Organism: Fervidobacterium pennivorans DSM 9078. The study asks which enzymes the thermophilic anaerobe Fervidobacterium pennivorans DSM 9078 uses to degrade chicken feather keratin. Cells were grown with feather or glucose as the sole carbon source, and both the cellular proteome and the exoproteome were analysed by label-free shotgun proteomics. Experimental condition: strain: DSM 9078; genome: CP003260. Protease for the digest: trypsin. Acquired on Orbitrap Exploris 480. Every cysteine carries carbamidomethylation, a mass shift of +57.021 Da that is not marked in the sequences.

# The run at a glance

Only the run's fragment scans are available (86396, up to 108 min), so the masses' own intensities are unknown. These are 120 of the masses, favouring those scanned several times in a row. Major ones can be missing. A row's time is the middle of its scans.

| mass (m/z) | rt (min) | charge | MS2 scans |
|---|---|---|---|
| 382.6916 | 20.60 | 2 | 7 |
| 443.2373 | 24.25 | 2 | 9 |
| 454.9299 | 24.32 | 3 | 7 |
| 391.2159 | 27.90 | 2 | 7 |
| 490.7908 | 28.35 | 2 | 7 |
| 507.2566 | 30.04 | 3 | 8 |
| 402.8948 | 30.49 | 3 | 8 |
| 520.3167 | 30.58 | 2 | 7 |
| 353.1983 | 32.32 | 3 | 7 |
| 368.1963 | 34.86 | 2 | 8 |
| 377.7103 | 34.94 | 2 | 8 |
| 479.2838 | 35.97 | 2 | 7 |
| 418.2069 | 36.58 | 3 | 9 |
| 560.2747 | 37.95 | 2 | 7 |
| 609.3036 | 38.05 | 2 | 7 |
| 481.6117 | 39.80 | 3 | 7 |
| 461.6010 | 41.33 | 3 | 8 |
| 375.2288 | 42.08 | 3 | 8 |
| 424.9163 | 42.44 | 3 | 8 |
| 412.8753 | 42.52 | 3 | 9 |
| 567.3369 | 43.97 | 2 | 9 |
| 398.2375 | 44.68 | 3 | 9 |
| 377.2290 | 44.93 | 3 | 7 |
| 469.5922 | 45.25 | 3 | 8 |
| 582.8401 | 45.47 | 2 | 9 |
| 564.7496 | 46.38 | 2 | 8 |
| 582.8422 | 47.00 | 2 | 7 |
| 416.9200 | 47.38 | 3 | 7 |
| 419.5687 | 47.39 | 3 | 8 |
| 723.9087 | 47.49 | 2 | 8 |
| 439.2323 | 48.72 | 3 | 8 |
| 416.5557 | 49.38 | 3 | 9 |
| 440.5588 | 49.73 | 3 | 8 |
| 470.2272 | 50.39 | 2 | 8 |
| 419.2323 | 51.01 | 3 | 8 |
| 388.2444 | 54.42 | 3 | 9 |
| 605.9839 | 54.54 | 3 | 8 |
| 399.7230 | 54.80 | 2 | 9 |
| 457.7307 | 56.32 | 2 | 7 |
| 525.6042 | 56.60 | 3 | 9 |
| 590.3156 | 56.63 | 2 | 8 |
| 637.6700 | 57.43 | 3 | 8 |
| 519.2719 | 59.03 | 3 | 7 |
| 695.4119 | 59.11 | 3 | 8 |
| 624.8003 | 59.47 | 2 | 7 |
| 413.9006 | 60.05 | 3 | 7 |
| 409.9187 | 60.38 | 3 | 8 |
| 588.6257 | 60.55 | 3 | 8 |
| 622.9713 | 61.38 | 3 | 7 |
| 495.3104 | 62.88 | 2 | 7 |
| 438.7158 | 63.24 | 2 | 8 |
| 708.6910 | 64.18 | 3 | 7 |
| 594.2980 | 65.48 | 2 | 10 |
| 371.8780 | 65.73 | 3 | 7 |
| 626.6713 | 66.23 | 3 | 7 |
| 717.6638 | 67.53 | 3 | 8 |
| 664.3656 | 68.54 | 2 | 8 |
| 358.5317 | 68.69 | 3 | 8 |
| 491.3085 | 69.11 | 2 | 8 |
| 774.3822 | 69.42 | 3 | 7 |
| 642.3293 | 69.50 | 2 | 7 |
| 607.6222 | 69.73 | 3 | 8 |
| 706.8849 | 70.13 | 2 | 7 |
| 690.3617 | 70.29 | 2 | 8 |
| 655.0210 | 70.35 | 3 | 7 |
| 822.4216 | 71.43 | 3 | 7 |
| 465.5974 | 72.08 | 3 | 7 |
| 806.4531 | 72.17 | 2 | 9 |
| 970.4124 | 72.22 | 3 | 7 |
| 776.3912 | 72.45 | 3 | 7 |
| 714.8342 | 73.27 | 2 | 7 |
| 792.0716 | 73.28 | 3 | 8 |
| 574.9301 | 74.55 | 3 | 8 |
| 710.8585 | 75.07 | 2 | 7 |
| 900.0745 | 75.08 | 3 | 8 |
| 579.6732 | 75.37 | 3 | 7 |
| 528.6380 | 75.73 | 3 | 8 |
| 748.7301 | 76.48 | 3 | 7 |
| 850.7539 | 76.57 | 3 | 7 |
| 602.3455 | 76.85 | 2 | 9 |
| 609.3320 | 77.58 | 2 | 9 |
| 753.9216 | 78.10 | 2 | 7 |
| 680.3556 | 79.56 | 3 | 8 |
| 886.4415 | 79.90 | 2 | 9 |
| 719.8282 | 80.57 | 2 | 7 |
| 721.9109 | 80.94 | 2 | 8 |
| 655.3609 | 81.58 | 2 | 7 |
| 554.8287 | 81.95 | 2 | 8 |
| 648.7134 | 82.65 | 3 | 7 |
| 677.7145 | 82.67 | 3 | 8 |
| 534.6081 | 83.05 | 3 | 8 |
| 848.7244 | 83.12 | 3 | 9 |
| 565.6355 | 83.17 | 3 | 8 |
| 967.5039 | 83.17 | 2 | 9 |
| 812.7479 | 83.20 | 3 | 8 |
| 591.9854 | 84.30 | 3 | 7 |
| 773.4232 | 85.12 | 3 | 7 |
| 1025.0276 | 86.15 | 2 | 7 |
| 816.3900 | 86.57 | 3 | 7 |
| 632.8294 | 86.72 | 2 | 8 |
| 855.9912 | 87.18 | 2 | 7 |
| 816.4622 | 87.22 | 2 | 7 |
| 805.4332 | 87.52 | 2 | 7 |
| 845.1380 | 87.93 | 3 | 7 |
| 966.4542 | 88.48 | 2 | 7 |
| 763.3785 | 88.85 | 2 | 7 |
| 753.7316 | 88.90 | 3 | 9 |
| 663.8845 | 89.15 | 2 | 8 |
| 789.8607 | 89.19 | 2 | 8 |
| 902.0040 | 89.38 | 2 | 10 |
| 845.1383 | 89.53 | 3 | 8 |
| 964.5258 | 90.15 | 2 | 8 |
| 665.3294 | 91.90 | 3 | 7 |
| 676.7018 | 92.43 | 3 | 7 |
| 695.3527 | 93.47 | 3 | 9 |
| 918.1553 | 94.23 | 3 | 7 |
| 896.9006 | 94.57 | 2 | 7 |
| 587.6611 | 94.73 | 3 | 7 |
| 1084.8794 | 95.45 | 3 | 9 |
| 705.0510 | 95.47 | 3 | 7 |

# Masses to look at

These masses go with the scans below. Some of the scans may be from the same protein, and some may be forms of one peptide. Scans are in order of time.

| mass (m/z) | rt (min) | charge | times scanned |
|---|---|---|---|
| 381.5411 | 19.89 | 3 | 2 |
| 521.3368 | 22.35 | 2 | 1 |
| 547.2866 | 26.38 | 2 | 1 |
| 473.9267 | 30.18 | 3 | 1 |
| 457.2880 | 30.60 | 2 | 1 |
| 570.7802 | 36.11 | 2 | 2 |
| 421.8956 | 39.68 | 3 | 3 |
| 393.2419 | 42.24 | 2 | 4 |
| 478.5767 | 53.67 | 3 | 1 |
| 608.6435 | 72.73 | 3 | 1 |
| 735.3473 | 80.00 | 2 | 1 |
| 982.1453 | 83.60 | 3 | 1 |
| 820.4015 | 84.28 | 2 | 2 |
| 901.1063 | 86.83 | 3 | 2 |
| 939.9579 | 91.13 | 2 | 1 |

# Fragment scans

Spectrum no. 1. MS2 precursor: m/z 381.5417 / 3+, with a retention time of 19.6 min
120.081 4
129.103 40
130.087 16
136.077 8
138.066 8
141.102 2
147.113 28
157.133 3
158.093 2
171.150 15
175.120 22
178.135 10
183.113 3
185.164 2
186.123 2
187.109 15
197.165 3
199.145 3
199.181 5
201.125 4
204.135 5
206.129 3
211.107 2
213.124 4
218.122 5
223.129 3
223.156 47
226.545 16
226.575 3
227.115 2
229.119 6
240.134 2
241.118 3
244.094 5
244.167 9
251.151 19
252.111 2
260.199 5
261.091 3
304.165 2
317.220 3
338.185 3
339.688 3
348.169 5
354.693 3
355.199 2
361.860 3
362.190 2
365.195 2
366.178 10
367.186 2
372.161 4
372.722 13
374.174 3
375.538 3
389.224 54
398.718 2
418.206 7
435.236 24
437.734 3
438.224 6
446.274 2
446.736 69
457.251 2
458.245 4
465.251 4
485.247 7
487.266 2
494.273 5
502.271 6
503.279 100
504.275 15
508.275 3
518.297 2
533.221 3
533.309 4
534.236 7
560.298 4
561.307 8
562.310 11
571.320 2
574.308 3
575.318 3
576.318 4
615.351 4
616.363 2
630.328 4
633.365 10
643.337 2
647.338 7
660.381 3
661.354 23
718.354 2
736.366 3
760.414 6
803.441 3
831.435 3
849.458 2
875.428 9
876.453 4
Suggested sequence: HIDVSRPYR 0.99
Protein: Response regulator with CheY-like receiver domain and winged-helix DNA-binding domain (Ferpe_0988, H9UC55)
Explained peaks:
- 175.120: y1
- 338.185: y2
- 435.236: y3
- 218.122: y3++
- 339.688: y5++
- 389.224: y6++
- 446.736: y7++
- 503.279: y8++
- 251.151: b2
- 366.178: b3
- 465.251: b4
- 354.693: b6++
- 158.093: y1-NH3
- 418.206: y3-NH3
- 574.308: y4-NH3
- 760.414: y6-NH3
- 437.734: y7-H2O++
- 438.224: y7-NH3++
- 494.273: y8-H2O++
- 348.169: b3-H2O
- 223.156: a2
- 375.538: precursor-H2O+++
- 187.109: internal VS
- 201.125: internal ID-CO
- 229.119: internal ID
- 136.077: imm(Y)

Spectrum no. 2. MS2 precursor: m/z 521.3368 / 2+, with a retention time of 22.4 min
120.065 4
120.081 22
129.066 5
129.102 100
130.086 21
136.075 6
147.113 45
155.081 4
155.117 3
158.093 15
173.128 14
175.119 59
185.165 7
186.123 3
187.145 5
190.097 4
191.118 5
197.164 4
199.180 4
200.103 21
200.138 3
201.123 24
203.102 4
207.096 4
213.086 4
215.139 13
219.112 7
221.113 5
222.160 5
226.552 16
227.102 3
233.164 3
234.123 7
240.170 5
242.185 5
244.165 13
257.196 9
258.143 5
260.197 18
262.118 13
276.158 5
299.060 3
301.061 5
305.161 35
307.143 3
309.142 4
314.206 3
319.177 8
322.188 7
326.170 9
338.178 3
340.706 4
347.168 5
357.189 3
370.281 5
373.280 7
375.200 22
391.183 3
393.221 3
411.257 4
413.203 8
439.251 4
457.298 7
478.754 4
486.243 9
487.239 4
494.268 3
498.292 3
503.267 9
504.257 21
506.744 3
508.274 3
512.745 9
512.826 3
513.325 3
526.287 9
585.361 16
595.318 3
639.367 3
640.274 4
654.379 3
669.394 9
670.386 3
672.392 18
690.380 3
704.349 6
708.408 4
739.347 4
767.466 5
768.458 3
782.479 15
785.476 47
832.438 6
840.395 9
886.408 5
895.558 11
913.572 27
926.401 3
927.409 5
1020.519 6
Suggested sequence: KKLSPDLIK 0.99
Protein: Response regulator with CheY-like receiver domain and winged-helix DNA-binding domain (Ferpe_0988, H9UC55)
Explained peaks:
- 147.113: y1
- 260.197: y2
- 373.280: y3
- 585.361: y5
- 672.392: y6
- 785.476: y7
- 913.572: y8
- 257.196: b2
- 370.281: b3
- 669.394: b6
- 782.479: b7
- 895.558: b8
- 129.102: y1-H2O
- 130.086: y1-NH3
- 242.185: y2-H2O
- 654.379: y6-H2O
- 767.466: y7-H2O
- 768.458: y7-NH3
- 240.170: b2-NH3
- 512.826: precursor-NH3++
- 326.170: internal PDL
- 413.203: internal LSPD
- 513.325: precursor-NH3++ M+1

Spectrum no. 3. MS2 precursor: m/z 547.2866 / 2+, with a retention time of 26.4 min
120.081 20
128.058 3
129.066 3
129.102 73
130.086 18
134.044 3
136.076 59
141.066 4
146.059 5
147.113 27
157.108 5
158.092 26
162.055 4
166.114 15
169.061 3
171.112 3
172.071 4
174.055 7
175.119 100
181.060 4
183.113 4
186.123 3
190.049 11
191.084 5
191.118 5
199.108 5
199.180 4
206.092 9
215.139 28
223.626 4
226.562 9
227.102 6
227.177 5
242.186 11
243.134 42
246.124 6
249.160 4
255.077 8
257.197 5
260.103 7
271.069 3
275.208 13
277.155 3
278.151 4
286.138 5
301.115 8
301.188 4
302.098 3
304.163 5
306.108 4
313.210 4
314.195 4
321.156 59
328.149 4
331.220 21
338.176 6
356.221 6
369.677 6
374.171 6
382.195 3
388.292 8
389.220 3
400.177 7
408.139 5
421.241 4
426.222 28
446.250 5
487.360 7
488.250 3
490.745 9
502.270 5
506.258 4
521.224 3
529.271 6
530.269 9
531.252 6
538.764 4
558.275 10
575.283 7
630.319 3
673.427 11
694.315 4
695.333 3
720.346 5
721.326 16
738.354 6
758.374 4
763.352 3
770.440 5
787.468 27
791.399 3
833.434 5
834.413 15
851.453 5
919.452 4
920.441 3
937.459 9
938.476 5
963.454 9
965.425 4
Suggested sequence: LEIYEDRR 0.99
Protein: Response regulator with CheY-like receiver domain and winged-helix DNA-binding domain (Ferpe_0988, H9UC55)
Explained peaks:
- 175.119: y1
- 331.220: y2
- 446.250: y3
- 575.283: y4
- 738.354: y5
- 369.677: y5++
- 426.222: y6++
- 490.745: y7++
- 243.134: b2
- 356.221: b3
- 763.352: b6
- 919.452: b7
- 157.108: y1-H2O
- 158.092: y1-NH3
- 313.210: y2-H2O
- 314.195: y2-NH3
- 720.346: y5-H2O
- 721.326: y5-NH3
- 833.434: y6-H2O
- 834.413: y6-NH3
- 963.454: y7-NH3
- 630.319: b5-H2O
- 215.139: a2
- 249.160: internal IY-CO
- 277.155: internal IY
- 408.139: internal YED
- 521.224: internal IYED
- 136.076: imm(Y)

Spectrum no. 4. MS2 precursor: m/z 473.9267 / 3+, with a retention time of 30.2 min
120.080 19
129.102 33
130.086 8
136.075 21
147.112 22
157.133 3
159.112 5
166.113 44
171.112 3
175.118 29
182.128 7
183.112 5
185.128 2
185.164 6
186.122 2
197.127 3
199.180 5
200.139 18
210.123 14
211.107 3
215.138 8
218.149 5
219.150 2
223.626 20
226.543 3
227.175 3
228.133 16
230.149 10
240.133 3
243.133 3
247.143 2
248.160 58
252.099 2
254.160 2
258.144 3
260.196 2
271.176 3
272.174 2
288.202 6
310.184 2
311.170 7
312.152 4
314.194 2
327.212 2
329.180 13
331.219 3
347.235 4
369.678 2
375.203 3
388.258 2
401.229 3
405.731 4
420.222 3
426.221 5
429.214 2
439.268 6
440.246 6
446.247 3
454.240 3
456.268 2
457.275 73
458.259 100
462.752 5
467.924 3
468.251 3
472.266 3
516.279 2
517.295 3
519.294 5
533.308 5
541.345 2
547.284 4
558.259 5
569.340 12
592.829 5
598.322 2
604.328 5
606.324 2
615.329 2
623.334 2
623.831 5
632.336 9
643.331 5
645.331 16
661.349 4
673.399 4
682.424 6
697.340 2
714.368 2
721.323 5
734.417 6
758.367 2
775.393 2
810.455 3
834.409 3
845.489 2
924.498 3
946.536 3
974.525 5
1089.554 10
Compared with scan 3, this peptide measures about 326.20 Da heavier. The peaks in common include scan 3's y1, y2, y3, y5++ and y6++. Shifted by that mass: that scan's b2 to 569.340 (b5 here), b3 to 682.424 (b6 here), b6 to 1089.554 (b9 here).
Suggested sequence: IGRLEIYEDRR 0.99
Protein: Response regulator with CheY-like receiver domain and winged-helix DNA-binding domain (Ferpe_0988, H9UC55)
Explained peaks:
- 175.118: y1
- 331.219: y2
- 166.113: y2++
- 446.247: y3
- 223.626: y3++
- 369.678: y5++
- 426.221: y6++
- 547.284: y8++
- 171.112: b2
- 327.212: b3
- 569.340: b5
- 682.424: b6
- 845.489: b7
- 974.525: b8
- 1089.554: b9
- 623.334: b10++
- 314.194: y2-NH3
- 558.259: y4-NH3
- 721.323: y5-NH3
- 834.409: y6-NH3
- 645.331: y10-NH3++
- 310.184: b3-NH3
- 541.345: a5
- 946.536: a8
- 467.924: precursor-H2O+++
- 468.251: precursor-NH3+++
- 136.075: imm(Y)

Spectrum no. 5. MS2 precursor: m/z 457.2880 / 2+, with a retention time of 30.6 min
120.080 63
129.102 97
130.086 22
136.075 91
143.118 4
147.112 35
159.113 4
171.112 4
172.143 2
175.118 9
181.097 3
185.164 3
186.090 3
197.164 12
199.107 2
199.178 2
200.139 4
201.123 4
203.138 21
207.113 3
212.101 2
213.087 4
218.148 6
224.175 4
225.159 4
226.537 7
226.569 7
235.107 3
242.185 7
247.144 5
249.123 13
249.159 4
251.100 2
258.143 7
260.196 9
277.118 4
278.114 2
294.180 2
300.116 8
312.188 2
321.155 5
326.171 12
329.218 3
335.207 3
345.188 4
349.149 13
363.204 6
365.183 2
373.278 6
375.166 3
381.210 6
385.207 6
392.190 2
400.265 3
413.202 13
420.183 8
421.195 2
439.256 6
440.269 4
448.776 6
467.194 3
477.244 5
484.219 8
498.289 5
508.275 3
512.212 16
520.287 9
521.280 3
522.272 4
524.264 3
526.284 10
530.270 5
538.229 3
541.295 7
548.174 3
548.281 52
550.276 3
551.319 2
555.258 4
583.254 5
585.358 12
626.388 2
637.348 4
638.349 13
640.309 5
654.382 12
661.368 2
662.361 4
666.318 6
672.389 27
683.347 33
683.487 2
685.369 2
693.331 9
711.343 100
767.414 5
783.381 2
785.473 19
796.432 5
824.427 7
Relative to scan 2, the neutral mass is about 128.10 Da lighter. The peaks in common include that scan's y1, y2, y3, y5, y6 and y7. Moved by the same mass: scan 2's b3 to 242.185 (b2 here), b6 to 541.295 (b5 here), b7 to 654.382 (b6 here).
Suggested sequence: KLSPDLIK 0.99
Protein: Response regulator with CheY-like receiver domain and winged-helix DNA-binding domain (Ferpe_0988, H9UC55)
Explained peaks:
- 147.112: y1
- 260.196: y2
- 373.278: y3
- 585.358: y5
- 672.389: y6
- 785.473: y7
- 242.185: b2
- 329.218: b3
- 541.295: b5
- 654.382: b6
- 129.102: y1-H2O
- 130.086: y1-NH3
- 224.175: b2-H2O
- 225.159: b2-NH3
- 312.188: b3-NH3
- 524.264: b5-NH3
- 637.348: b6-NH3
- 626.388: a6
- 448.776: precursor-NH3++

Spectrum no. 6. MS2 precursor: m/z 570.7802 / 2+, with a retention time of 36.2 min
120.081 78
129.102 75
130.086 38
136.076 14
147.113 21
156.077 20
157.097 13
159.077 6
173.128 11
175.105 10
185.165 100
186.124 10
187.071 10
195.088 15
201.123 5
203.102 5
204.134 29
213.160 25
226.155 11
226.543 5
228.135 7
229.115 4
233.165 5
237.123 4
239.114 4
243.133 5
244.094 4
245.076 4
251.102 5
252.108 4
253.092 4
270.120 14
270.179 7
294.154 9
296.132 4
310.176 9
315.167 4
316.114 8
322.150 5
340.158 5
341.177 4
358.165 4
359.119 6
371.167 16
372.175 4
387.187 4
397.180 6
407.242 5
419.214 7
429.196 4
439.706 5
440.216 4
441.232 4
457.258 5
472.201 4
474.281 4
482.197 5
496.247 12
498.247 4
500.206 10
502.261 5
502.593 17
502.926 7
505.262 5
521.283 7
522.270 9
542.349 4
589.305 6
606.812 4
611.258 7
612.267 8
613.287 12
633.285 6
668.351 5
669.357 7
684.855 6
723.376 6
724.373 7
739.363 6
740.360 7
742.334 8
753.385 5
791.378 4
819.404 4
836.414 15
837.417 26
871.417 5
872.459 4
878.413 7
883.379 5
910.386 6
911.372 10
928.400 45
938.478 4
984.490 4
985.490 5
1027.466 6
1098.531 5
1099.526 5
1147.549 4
Suggested sequence: LVGEELETNH 0.99
Protein: Response regulator with CheY-like receiver domain and winged-helix DNA-binding domain (Ferpe_0988, H9UC55)
Explained peaks:
- 156.077: y1
- 270.120: y2
- 371.167: y3
- 500.206: y4
- 613.287: y5
- 742.334: y6
- 928.400: y8
- 1027.466: y9
- 213.160: b2
- 270.179: b3
- 985.490: b9
- 252.108: y2-H2O
- 253.092: y2-NH3
- 482.197: y4-H2O
- 910.386: y8-H2O
- 911.372: y8-NH3
- 185.165: a2
- 316.114: internal GEE
- 372.175: internal EEL
- 429.196: internal GEEL
Probable co-eluting peptide: TTHGVINFPKDYEGK/3 at m/z 569.29, with y1 147.113, b2 203.102, y2 204.134, b3 340.158, b4 397.180, b5 496.247, b7 723.376, y6 739.363, y7 836.414

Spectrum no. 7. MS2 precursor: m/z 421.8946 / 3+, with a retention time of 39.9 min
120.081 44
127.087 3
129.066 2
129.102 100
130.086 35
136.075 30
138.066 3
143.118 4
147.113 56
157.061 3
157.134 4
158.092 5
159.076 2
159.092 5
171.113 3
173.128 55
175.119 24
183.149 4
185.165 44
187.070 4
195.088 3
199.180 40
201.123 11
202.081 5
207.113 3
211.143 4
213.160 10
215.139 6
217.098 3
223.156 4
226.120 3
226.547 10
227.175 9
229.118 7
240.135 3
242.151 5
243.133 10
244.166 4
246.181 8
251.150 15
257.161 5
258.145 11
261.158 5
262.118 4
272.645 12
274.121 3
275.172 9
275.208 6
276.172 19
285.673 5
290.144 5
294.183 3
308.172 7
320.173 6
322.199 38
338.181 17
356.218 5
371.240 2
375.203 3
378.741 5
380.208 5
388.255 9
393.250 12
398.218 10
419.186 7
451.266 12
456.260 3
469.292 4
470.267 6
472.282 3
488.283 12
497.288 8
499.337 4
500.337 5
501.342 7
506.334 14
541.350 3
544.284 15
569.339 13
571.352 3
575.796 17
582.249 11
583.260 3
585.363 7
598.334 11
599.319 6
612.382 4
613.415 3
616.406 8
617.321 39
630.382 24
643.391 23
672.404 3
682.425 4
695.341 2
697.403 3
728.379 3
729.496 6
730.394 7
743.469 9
Compared with scan 4, this peptide measures about 156.10 Da lighter. Shared peaks include that scan's b2, b5, b6 and y1. Shifted by that mass: scan 4's y3 to 290.144 (y2 here).
Suggested sequence: IGRLEIYEDR 0.90
Protein: Response regulator with CheY-like receiver domain and winged-helix DNA-binding domain (Ferpe_0988, H9UC55)
Explained peaks:
- 175.119: y1
- 290.144: y2
- 419.186: y3
- 582.249: y4
- 695.341: y5
- 575.796: y9++
- 171.113: b2
- 569.339: b5
- 682.425: b6
- 158.092: y1-NH3
- 276.172: b5-H2O++
- 143.118: a2
- 136.075: imm(Y)

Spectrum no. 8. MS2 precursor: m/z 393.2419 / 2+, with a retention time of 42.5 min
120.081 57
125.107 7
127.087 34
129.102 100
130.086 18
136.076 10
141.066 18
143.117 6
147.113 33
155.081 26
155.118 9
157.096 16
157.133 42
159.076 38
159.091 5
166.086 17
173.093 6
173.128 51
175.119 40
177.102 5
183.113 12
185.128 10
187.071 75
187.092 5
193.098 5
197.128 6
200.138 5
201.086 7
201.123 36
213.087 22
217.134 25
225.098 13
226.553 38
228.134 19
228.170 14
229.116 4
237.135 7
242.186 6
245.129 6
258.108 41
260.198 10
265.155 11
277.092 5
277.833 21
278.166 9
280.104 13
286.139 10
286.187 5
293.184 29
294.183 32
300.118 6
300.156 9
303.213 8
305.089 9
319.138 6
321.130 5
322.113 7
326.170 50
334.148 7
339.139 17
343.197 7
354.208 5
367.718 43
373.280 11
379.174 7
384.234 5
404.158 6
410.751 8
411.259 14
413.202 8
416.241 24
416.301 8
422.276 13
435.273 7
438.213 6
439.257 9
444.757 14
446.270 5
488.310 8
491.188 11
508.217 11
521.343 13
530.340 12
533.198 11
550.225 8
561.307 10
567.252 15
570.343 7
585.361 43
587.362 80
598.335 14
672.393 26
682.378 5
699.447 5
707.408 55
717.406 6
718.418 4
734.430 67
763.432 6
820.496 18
Compared with scan 5, this peptide measures about 128.09 Da lighter. Shared peaks include that scan's y1, y2, y3, y5 and y6. Moved by the same mass: that scan's b3 to 201.123 (b2 here), b5 to 413.202 (b4 here).
Suggested sequence: LSPDLIK 0.99
Protein: Response regulator with CheY-like receiver domain and winged-helix DNA-binding domain (Ferpe_0988, H9UC55)
Explained peaks:
- 147.113: y1
- 260.198: y2
- 373.280: y3
- 488.310: y4
- 585.361: y5
- 293.184: y5++
- 672.393: y6
- 201.123: b2
- 413.202: b4
- 129.102: y1-H2O
- 130.086: y1-NH3
- 242.186: y2-H2O
- 183.113: b2-H2O
- 173.128: a2
- 384.234: precursor-H2O++
Probable co-eluting peptide: VGEALGEVKFK/3 at m/z 392.89, with b2 157.096, b3 286.139, y2 294.183, y3 422.276, y4 521.343, y6 707.408, y7 820.496

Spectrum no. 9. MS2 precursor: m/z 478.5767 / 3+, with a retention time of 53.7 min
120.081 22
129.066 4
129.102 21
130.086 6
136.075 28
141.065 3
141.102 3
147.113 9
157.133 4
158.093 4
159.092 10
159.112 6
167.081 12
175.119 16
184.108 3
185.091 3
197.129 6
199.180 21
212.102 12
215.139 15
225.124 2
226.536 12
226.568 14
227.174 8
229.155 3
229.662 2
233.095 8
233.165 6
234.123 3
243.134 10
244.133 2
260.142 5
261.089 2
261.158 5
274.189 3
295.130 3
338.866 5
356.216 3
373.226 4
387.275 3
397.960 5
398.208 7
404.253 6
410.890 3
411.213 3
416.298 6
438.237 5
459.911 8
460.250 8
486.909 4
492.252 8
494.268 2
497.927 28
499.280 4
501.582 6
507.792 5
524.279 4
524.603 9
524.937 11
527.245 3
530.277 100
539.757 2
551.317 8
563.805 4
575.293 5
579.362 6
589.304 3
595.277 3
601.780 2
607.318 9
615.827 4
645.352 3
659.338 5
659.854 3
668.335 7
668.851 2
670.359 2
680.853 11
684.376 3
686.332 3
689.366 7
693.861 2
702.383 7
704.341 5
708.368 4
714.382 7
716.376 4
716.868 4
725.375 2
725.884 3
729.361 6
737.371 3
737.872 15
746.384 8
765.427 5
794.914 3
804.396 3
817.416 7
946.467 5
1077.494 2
Suggested sequence: LLEMELEHAGYK as its M+1 isotope 0.90
Protein: Response regulator with CheY-like receiver domain and winged-helix DNA-binding domain (Ferpe_0988, H9UC55)
Explained peaks:
- 147.113: y1
- 438.237: y4
- 575.293: y5
- 704.341: y6
- 817.416: y7
- 946.467: y8
- 1077.494: y9
- 227.174: b2
- 356.216: b3
- 129.102: y1-H2O
- 130.086: y1-NH3
- 686.332: y6-H2O
- 199.180: a2
- 136.075: imm(Y)

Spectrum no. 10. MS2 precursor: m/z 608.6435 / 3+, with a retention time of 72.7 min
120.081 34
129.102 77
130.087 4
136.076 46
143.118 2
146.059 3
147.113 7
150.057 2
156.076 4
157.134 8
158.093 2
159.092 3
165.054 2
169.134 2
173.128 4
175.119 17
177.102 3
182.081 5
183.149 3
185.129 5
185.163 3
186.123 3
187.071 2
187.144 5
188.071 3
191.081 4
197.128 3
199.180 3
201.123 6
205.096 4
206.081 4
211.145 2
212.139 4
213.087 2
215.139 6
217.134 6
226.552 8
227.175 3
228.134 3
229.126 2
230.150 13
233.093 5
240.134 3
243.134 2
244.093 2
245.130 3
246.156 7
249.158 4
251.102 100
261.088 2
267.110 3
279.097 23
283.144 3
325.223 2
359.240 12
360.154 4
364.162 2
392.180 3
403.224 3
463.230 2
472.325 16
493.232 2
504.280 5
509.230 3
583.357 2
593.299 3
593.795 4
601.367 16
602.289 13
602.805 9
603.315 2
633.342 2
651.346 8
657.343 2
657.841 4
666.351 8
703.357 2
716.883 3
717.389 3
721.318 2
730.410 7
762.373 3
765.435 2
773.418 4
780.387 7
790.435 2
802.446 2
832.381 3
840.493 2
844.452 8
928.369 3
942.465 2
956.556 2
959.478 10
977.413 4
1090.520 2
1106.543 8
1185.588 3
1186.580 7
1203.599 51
Suggested sequence: DYLTKPFDNEELLAR 0.99
Protein: Response regulator with CheY-like receiver domain and winged-helix DNA-binding domain (Ferpe_0988, H9UC55)
Explained peaks:
- 175.119: y1
- 246.156: y2
- 359.240: y3
- 472.325: y4
- 601.367: y5
- 730.410: y6
- 844.452: y7
- 959.478: y8
- 1106.543: y9
- 1203.599: y10
- 666.351: y11++
- 773.418: y13++
- 279.097: b2
- 392.180: b3
- 493.232: b4
- 158.093: y1-NH3
- 583.357: y5-H2O
- 1185.588: y10-H2O
- 1186.580: y10-NH3
- 593.299: y10-H2O++
- 593.795: y10-NH3++
- 657.343: y11-H2O++
- 657.841: y11-NH3++
- 261.088: b2-H2O
- 603.315: b5-H2O
- 251.102: a2
- 157.134: internal LA-CO
- 185.129: internal LA
- 187.144: internal LT-CO
- 197.128: internal LT-H2O
- 199.180: internal LL-CO
- 212.139: internal TK-H2O
- 215.139: internal LT
- 217.134: internal PF-CO
- 227.175: internal LL
- 230.150: internal TK
- 243.134: internal EL
- 244.093: internal NE
- 245.130: internal PF
- 360.154: internal PFD
- 120.081: imm(F)
- 136.076: imm(Y)

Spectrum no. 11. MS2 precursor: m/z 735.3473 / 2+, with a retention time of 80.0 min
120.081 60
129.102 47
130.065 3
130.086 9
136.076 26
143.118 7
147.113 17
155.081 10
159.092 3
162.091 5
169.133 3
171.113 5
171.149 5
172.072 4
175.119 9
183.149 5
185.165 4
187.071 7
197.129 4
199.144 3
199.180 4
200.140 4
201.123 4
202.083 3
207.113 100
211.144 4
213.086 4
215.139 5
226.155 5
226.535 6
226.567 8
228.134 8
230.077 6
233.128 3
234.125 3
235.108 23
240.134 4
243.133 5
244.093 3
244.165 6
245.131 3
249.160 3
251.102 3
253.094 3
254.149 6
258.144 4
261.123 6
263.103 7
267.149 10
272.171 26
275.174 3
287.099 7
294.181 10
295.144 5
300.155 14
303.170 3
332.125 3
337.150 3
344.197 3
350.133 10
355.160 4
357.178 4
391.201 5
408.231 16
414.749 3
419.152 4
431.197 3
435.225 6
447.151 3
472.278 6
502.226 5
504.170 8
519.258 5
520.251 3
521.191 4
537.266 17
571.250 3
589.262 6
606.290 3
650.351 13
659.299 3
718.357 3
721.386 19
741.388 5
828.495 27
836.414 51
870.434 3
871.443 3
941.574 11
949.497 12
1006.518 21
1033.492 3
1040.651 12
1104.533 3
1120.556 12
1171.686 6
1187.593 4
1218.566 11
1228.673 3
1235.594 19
Suggested sequence: SFDNGIDALENFK 0.99
Protein: Response regulator with CheY-like receiver domain and winged-helix DNA-binding domain (Ferpe_0988, H9UC55)
Explained peaks:
- 147.113: y1
- 294.181: y2
- 537.266: y4
- 650.351: y5
- 721.386: y6
- 836.414: y7
- 949.497: y8
- 1006.518: y9
- 1120.556: y10
- 1235.594: y11
- 235.108: b2
- 350.133: b3
- 129.102: y1-H2O
- 130.086: y1-NH3
- 391.201: y3-NH3
- 519.258: y4-H2O
- 1218.566: y11-NH3
- 332.125: b3-H2O
- 447.151: b4-NH3
- 504.170: b5-NH3
- 207.113: a2
- 143.118: internal GI-CO
- 171.113: internal GI
- 172.072: internal NG
- 187.071: internal DA
- 202.083: internal DN-CO
- 215.139: internal LE-CO
- 230.077: internal DN
- 243.133: internal LE
- 244.093: internal EN
- 263.103: internal FD
- 287.099: internal DNG
- 300.155: internal IDA
- 357.178: internal LEN
- 120.081: imm(F)

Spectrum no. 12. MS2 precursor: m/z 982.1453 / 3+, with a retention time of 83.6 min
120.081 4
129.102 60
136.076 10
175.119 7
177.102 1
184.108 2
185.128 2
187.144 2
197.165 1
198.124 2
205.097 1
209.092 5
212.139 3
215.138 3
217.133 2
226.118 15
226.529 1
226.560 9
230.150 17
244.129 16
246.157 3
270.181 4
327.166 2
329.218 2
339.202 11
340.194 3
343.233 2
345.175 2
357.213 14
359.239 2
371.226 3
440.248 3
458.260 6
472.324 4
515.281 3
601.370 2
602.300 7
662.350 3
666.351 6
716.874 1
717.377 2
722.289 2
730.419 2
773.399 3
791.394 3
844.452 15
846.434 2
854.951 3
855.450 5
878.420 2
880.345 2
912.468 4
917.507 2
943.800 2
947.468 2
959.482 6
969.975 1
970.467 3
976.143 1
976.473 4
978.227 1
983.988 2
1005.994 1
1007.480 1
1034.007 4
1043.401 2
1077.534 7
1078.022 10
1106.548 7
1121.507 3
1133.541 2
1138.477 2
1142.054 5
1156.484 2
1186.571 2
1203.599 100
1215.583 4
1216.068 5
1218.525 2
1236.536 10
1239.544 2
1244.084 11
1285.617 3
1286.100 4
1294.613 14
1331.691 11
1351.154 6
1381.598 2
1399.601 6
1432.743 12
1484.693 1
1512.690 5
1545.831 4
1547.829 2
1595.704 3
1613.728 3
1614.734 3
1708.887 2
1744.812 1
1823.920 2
Against scan 10, this peptide measures about 1120.51 Da heavier. The peaks in common include scan 10's y3, y4, y5, y7, y8, y9, y10 and y11++. Shifted by that mass: that scan's b2 to 1399.601 (b13 here), b3 to 1512.690 (b14 here), b4 to 1613.728 (b15 here).
Suggested sequence: DKLTGFESGADDYLTKPFDNEELLAR 0.99
Protein: Response regulator with CheY-like receiver domain and winged-helix DNA-binding domain (Ferpe_0988, H9UC55)
Explained peaks:
- 175.119: y1
- 246.157: y2
- 359.239: y3
- 472.324: y4
- 601.370: y5
- 844.452: y7
- 959.482: y8
- 1106.548: y9
- 1203.599: y10
- 602.300: y10++
- 1331.691: y11
- 666.351: y11++
- 1432.743: y12
- 716.874: y12++
- 1545.831: y13
- 1708.887: y14
- 854.951: y14++
- 1823.920: y15
- 912.468: y15++
- 969.975: y16++
- 1034.007: y18++
- 1077.534: y19++
- 1142.054: y20++
- 1215.583: y21++
- 1244.084: y22++
- 1294.613: y23++
- 1351.154: y24++
- 943.800: y25+++
- 244.129: b2
- 357.213: b3
- 458.260: b4
- 515.281: b5
- 662.350: b6
- 791.394: b7
- 878.420: b8
- 1121.507: b11
- 1236.536: b12
- 1399.601: b13
- 1512.690: b14
- 1613.728: b15
- 1186.571: y10-NH3
- 846.434: y14-NH3++
- 1133.541: y20-NH3++
- 1285.617: y23-H2O++
- 1286.100: y23-NH3++
- 226.118: b2-H2O
- 339.202: b3-H2O
- 440.248: b4-H2O
- 1218.525: b12-H2O
- 1381.598: b13-H2O
- 1595.704: b15-H2O
- 329.218: a3
- 1484.693: a14
- 976.143: precursor-H2O+++
- 976.473: precursor-NH3+++
- 177.102: internal GF-CO
- 185.128: internal LA
- 187.144: internal LT-CO
- 205.097: internal GF
- 212.139: internal TK-H2O
- 215.138: internal LT
- 230.150: internal TK
- 343.233: internal KLT
- 120.081: imm(F)
- 136.076: imm(Y)
- 717.377: y12++ M+1
- 855.450: y14++ M+1
- 1614.734: b15 M+1

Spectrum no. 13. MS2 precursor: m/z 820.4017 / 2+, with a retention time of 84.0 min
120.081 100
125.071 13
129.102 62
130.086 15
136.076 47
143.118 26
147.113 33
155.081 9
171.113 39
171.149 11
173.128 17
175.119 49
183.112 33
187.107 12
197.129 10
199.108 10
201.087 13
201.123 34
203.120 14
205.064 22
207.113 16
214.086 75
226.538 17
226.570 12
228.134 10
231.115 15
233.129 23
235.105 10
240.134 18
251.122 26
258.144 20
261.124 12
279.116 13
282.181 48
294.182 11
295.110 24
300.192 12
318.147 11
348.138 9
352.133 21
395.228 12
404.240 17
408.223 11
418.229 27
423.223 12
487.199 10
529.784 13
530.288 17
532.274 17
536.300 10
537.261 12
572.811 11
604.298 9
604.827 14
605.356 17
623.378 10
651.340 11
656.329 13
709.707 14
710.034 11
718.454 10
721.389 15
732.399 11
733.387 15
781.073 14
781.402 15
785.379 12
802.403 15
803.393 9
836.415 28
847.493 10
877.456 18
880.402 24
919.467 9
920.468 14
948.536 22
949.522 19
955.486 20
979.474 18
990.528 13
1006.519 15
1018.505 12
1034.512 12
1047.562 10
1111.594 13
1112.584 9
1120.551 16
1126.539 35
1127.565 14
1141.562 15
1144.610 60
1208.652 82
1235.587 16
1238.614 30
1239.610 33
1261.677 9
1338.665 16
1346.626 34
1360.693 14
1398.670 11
Compared with scan 11, this peptide measures about 170.11 Da heavier. The peaks in common include scan 11's y1, y2, y4, y6, y7, y9, y10 and y11.
Suggested sequence: VASFDNGIDALENFK 0.99
Protein: Response regulator with CheY-like receiver domain and winged-helix DNA-binding domain (Ferpe_0988, H9UC55)
Explained peaks:
- 147.113: y1
- 294.182: y2
- 408.223: y3
- 537.261: y4
- 721.389: y6
- 836.415: y7
- 1006.519: y9
- 1120.551: y10
- 1235.587: y11
- 171.113: b2
- 258.144: b3
- 1346.626: b13
- 129.102: y1-H2O
- 130.086: y1-NH3
- 240.134: b3-H2O
- 143.118: a2
- 120.081: imm(F)
Probable co-eluting peptide: MFSEPGLFENLAQR/2 at m/z 819.90, with y1 175.119, b2 279.116, y7 877.456, y9 1047.562, y10 1144.610, y12 1360.693

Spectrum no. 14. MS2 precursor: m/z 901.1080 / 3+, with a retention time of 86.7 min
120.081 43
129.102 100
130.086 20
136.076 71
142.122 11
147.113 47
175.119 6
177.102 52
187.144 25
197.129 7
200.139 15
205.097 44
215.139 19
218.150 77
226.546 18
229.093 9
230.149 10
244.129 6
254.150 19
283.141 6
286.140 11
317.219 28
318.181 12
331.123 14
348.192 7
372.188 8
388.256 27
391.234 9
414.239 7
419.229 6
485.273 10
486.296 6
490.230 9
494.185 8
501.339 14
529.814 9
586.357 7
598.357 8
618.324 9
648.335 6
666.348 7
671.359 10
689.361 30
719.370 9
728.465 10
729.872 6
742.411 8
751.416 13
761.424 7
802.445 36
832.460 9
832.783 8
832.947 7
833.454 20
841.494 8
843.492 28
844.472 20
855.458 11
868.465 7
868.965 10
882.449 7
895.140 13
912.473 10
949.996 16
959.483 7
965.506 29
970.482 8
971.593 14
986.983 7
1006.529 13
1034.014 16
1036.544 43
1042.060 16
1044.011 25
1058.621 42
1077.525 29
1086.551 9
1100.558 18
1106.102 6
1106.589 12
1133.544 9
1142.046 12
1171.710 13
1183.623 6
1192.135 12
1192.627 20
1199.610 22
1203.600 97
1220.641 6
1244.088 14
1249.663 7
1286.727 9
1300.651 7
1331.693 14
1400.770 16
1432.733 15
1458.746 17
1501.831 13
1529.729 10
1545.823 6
Against scan 12, this peptide measures about 243.11 Da lighter. Recurring here: scan 12's y11++, y12, y13, y15++, y18++, y19++, y20++ and y22++. Moved by the same mass: that scan's b6 to 419.229 (b4 here).
Suggested sequence: LTGFESGADDYLTKPFDNEELLAR 0.90
Protein: Response regulator with CheY-like receiver domain and winged-helix DNA-binding domain (Ferpe_0988, H9UC55)
Explained peaks:
- 175.119: y1
- 959.483: y8
- 1203.600: y10
- 1331.693: y11
- 666.348: y11++
- 1432.733: y12
- 1545.823: y13
- 912.473: y15++
- 1034.014: y18++
- 1077.525: y19++
- 1142.046: y20++
- 1244.088: y22++
- 215.139: b2
- 419.229: b4
- 1133.544: y20-NH3++
- 197.129: b2-H2O
- 254.150: b3-H2O
- 187.144: a2
- 391.234: a4
- 331.123: internal SGAD
- 120.081: imm(F)
- 136.076: imm(Y)
Probable co-eluting peptide: GFLGDKAIYAYTNDLSKDNILAVAK/3 at m/z 900.81, with y1 147.113, b2 205.097, y2 218.150, y3 317.219, b3 318.181, y4 388.256, b5 490.230, y5 501.339, b6 618.324, b7 689.361, y7 728.465, b8 802.445, y8 843.492, b9 965.506, y9 971.593, b10 1036.544, y10 1058.621, y11 1171.710, b11 1199.610, y12 1286.727, b12 1300.651, y13 1400.770, y14 1501.831, b14 1529.729

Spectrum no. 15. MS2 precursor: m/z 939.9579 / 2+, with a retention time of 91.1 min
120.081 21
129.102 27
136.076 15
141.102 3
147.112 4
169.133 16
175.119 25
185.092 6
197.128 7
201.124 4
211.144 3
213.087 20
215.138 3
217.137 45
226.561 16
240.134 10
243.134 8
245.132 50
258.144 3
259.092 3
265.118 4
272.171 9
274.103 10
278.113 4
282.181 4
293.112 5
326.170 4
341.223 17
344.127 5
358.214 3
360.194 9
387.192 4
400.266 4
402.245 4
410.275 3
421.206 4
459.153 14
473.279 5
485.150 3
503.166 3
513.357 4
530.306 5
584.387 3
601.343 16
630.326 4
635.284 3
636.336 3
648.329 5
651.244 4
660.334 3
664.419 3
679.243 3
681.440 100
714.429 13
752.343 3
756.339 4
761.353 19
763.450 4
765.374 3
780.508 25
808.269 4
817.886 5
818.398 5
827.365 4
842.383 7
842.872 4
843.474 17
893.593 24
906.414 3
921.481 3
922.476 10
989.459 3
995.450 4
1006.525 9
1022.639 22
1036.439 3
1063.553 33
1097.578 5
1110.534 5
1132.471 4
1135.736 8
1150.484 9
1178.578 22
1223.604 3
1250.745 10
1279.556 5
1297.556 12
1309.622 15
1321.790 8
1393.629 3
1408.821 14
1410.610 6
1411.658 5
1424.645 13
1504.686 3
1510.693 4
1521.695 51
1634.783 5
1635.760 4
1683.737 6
Suggested sequence: IMLPDMDGYEIAQNLR 0.99
Protein: Response regulator with CheY-like receiver domain and winged-helix DNA-binding domain (Ferpe_0988, H9UC55)
Explained peaks:
- 175.119: y1
- 402.245: y3
- 530.306: y4
- 601.343: y5
- 714.429: y6
- 843.474: y7
- 1006.525: y8
- 1063.553: y9
- 1178.578: y10
- 1309.622: y11
- 1424.645: y12
- 1521.695: y13
- 761.353: y13++
- 1634.783: y14
- 817.886: y14++
- 245.132: b2
- 358.214: b3
- 1036.439: b9
- 1504.686: y13-NH3
- 752.343: y13-H2O++
- 217.137: a2
- 326.170: internal LPD
- 344.127: internal PDM
- 459.153: internal PDMD
- 679.243: internal PDMDGY
- 136.076: imm(Y)

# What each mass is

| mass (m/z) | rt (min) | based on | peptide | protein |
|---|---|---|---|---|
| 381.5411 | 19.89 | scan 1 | HIDVSRPYR | Response regulator with CheY-like receiver domain and winged-helix DNA-binding domain (H9UC55) |
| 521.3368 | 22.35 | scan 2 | KKLSPDLIK | Response regulator with CheY-like receiver domain and winged-helix DNA-binding domain (H9UC55) |
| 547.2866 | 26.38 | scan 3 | LEIYEDRR | Response regulator with CheY-like receiver domain and winged-helix DNA-binding domain (H9UC55) |
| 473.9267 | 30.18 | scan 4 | IGRLEIYEDRR | Response regulator with CheY-like receiver domain and winged-helix DNA-binding domain (H9UC55) |
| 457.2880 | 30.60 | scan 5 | KLSPDLIK | Response regulator with CheY-like receiver domain and winged-helix DNA-binding domain (H9UC55) |
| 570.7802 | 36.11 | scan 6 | LVGEELETNH | Response regulator with CheY-like receiver domain and winged-helix DNA-binding domain (H9UC55) |
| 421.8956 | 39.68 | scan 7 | IGRLEIYEDR | Response regulator with CheY-like receiver domain and winged-helix DNA-binding domain (H9UC55) |
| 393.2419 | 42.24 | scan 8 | LSPDLIK | Response regulator with CheY-like receiver domain and winged-helix DNA-binding domain (H9UC55) |
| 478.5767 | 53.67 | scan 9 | LLEMELEHAGYK as its M+1 isotope | Response regulator with CheY-like receiver domain and winged-helix DNA-binding domain (H9UC55) |
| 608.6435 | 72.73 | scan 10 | DYLTKPFDNEELLAR | Response regulator with CheY-like receiver domain and winged-helix DNA-binding domain (H9UC55) |
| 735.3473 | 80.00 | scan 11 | SFDNGIDALENFK | Response regulator with CheY-like receiver domain and winged-helix DNA-binding domain (H9UC55) |
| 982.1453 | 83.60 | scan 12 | DKLTGFESGADDYLTKPFDNEELLAR | Response regulator with CheY-like receiver domain and winged-helix DNA-binding domain (H9UC55) |
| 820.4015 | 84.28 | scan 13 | VASFDNGIDALENFK | Response regulator with CheY-like receiver domain and winged-helix DNA-binding domain (H9UC55) |
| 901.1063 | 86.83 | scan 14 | LTGFESGADDYLTKPFDNEELLAR | Response regulator with CheY-like receiver domain and winged-helix DNA-binding domain (H9UC55) |
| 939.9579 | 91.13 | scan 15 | IMLPDMDGYEIAQNLR | Response regulator with CheY-like receiver domain and winged-helix DNA-binding domain (H9UC55) |

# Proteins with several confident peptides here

- Scans 1, 2, 3, 4, 5, 6, 7, 8, 9, 10, 11, 12, 13, 14 and 15: 15 peptides of Response regulator with CheY-like receiver domain and winged-helix DNA-binding domain (Ferpe_0988, H9UC55). These scans cover residues 19-45, 56-71, 90-115, 124-143, 203-211 and 220-229 of its 229 residues.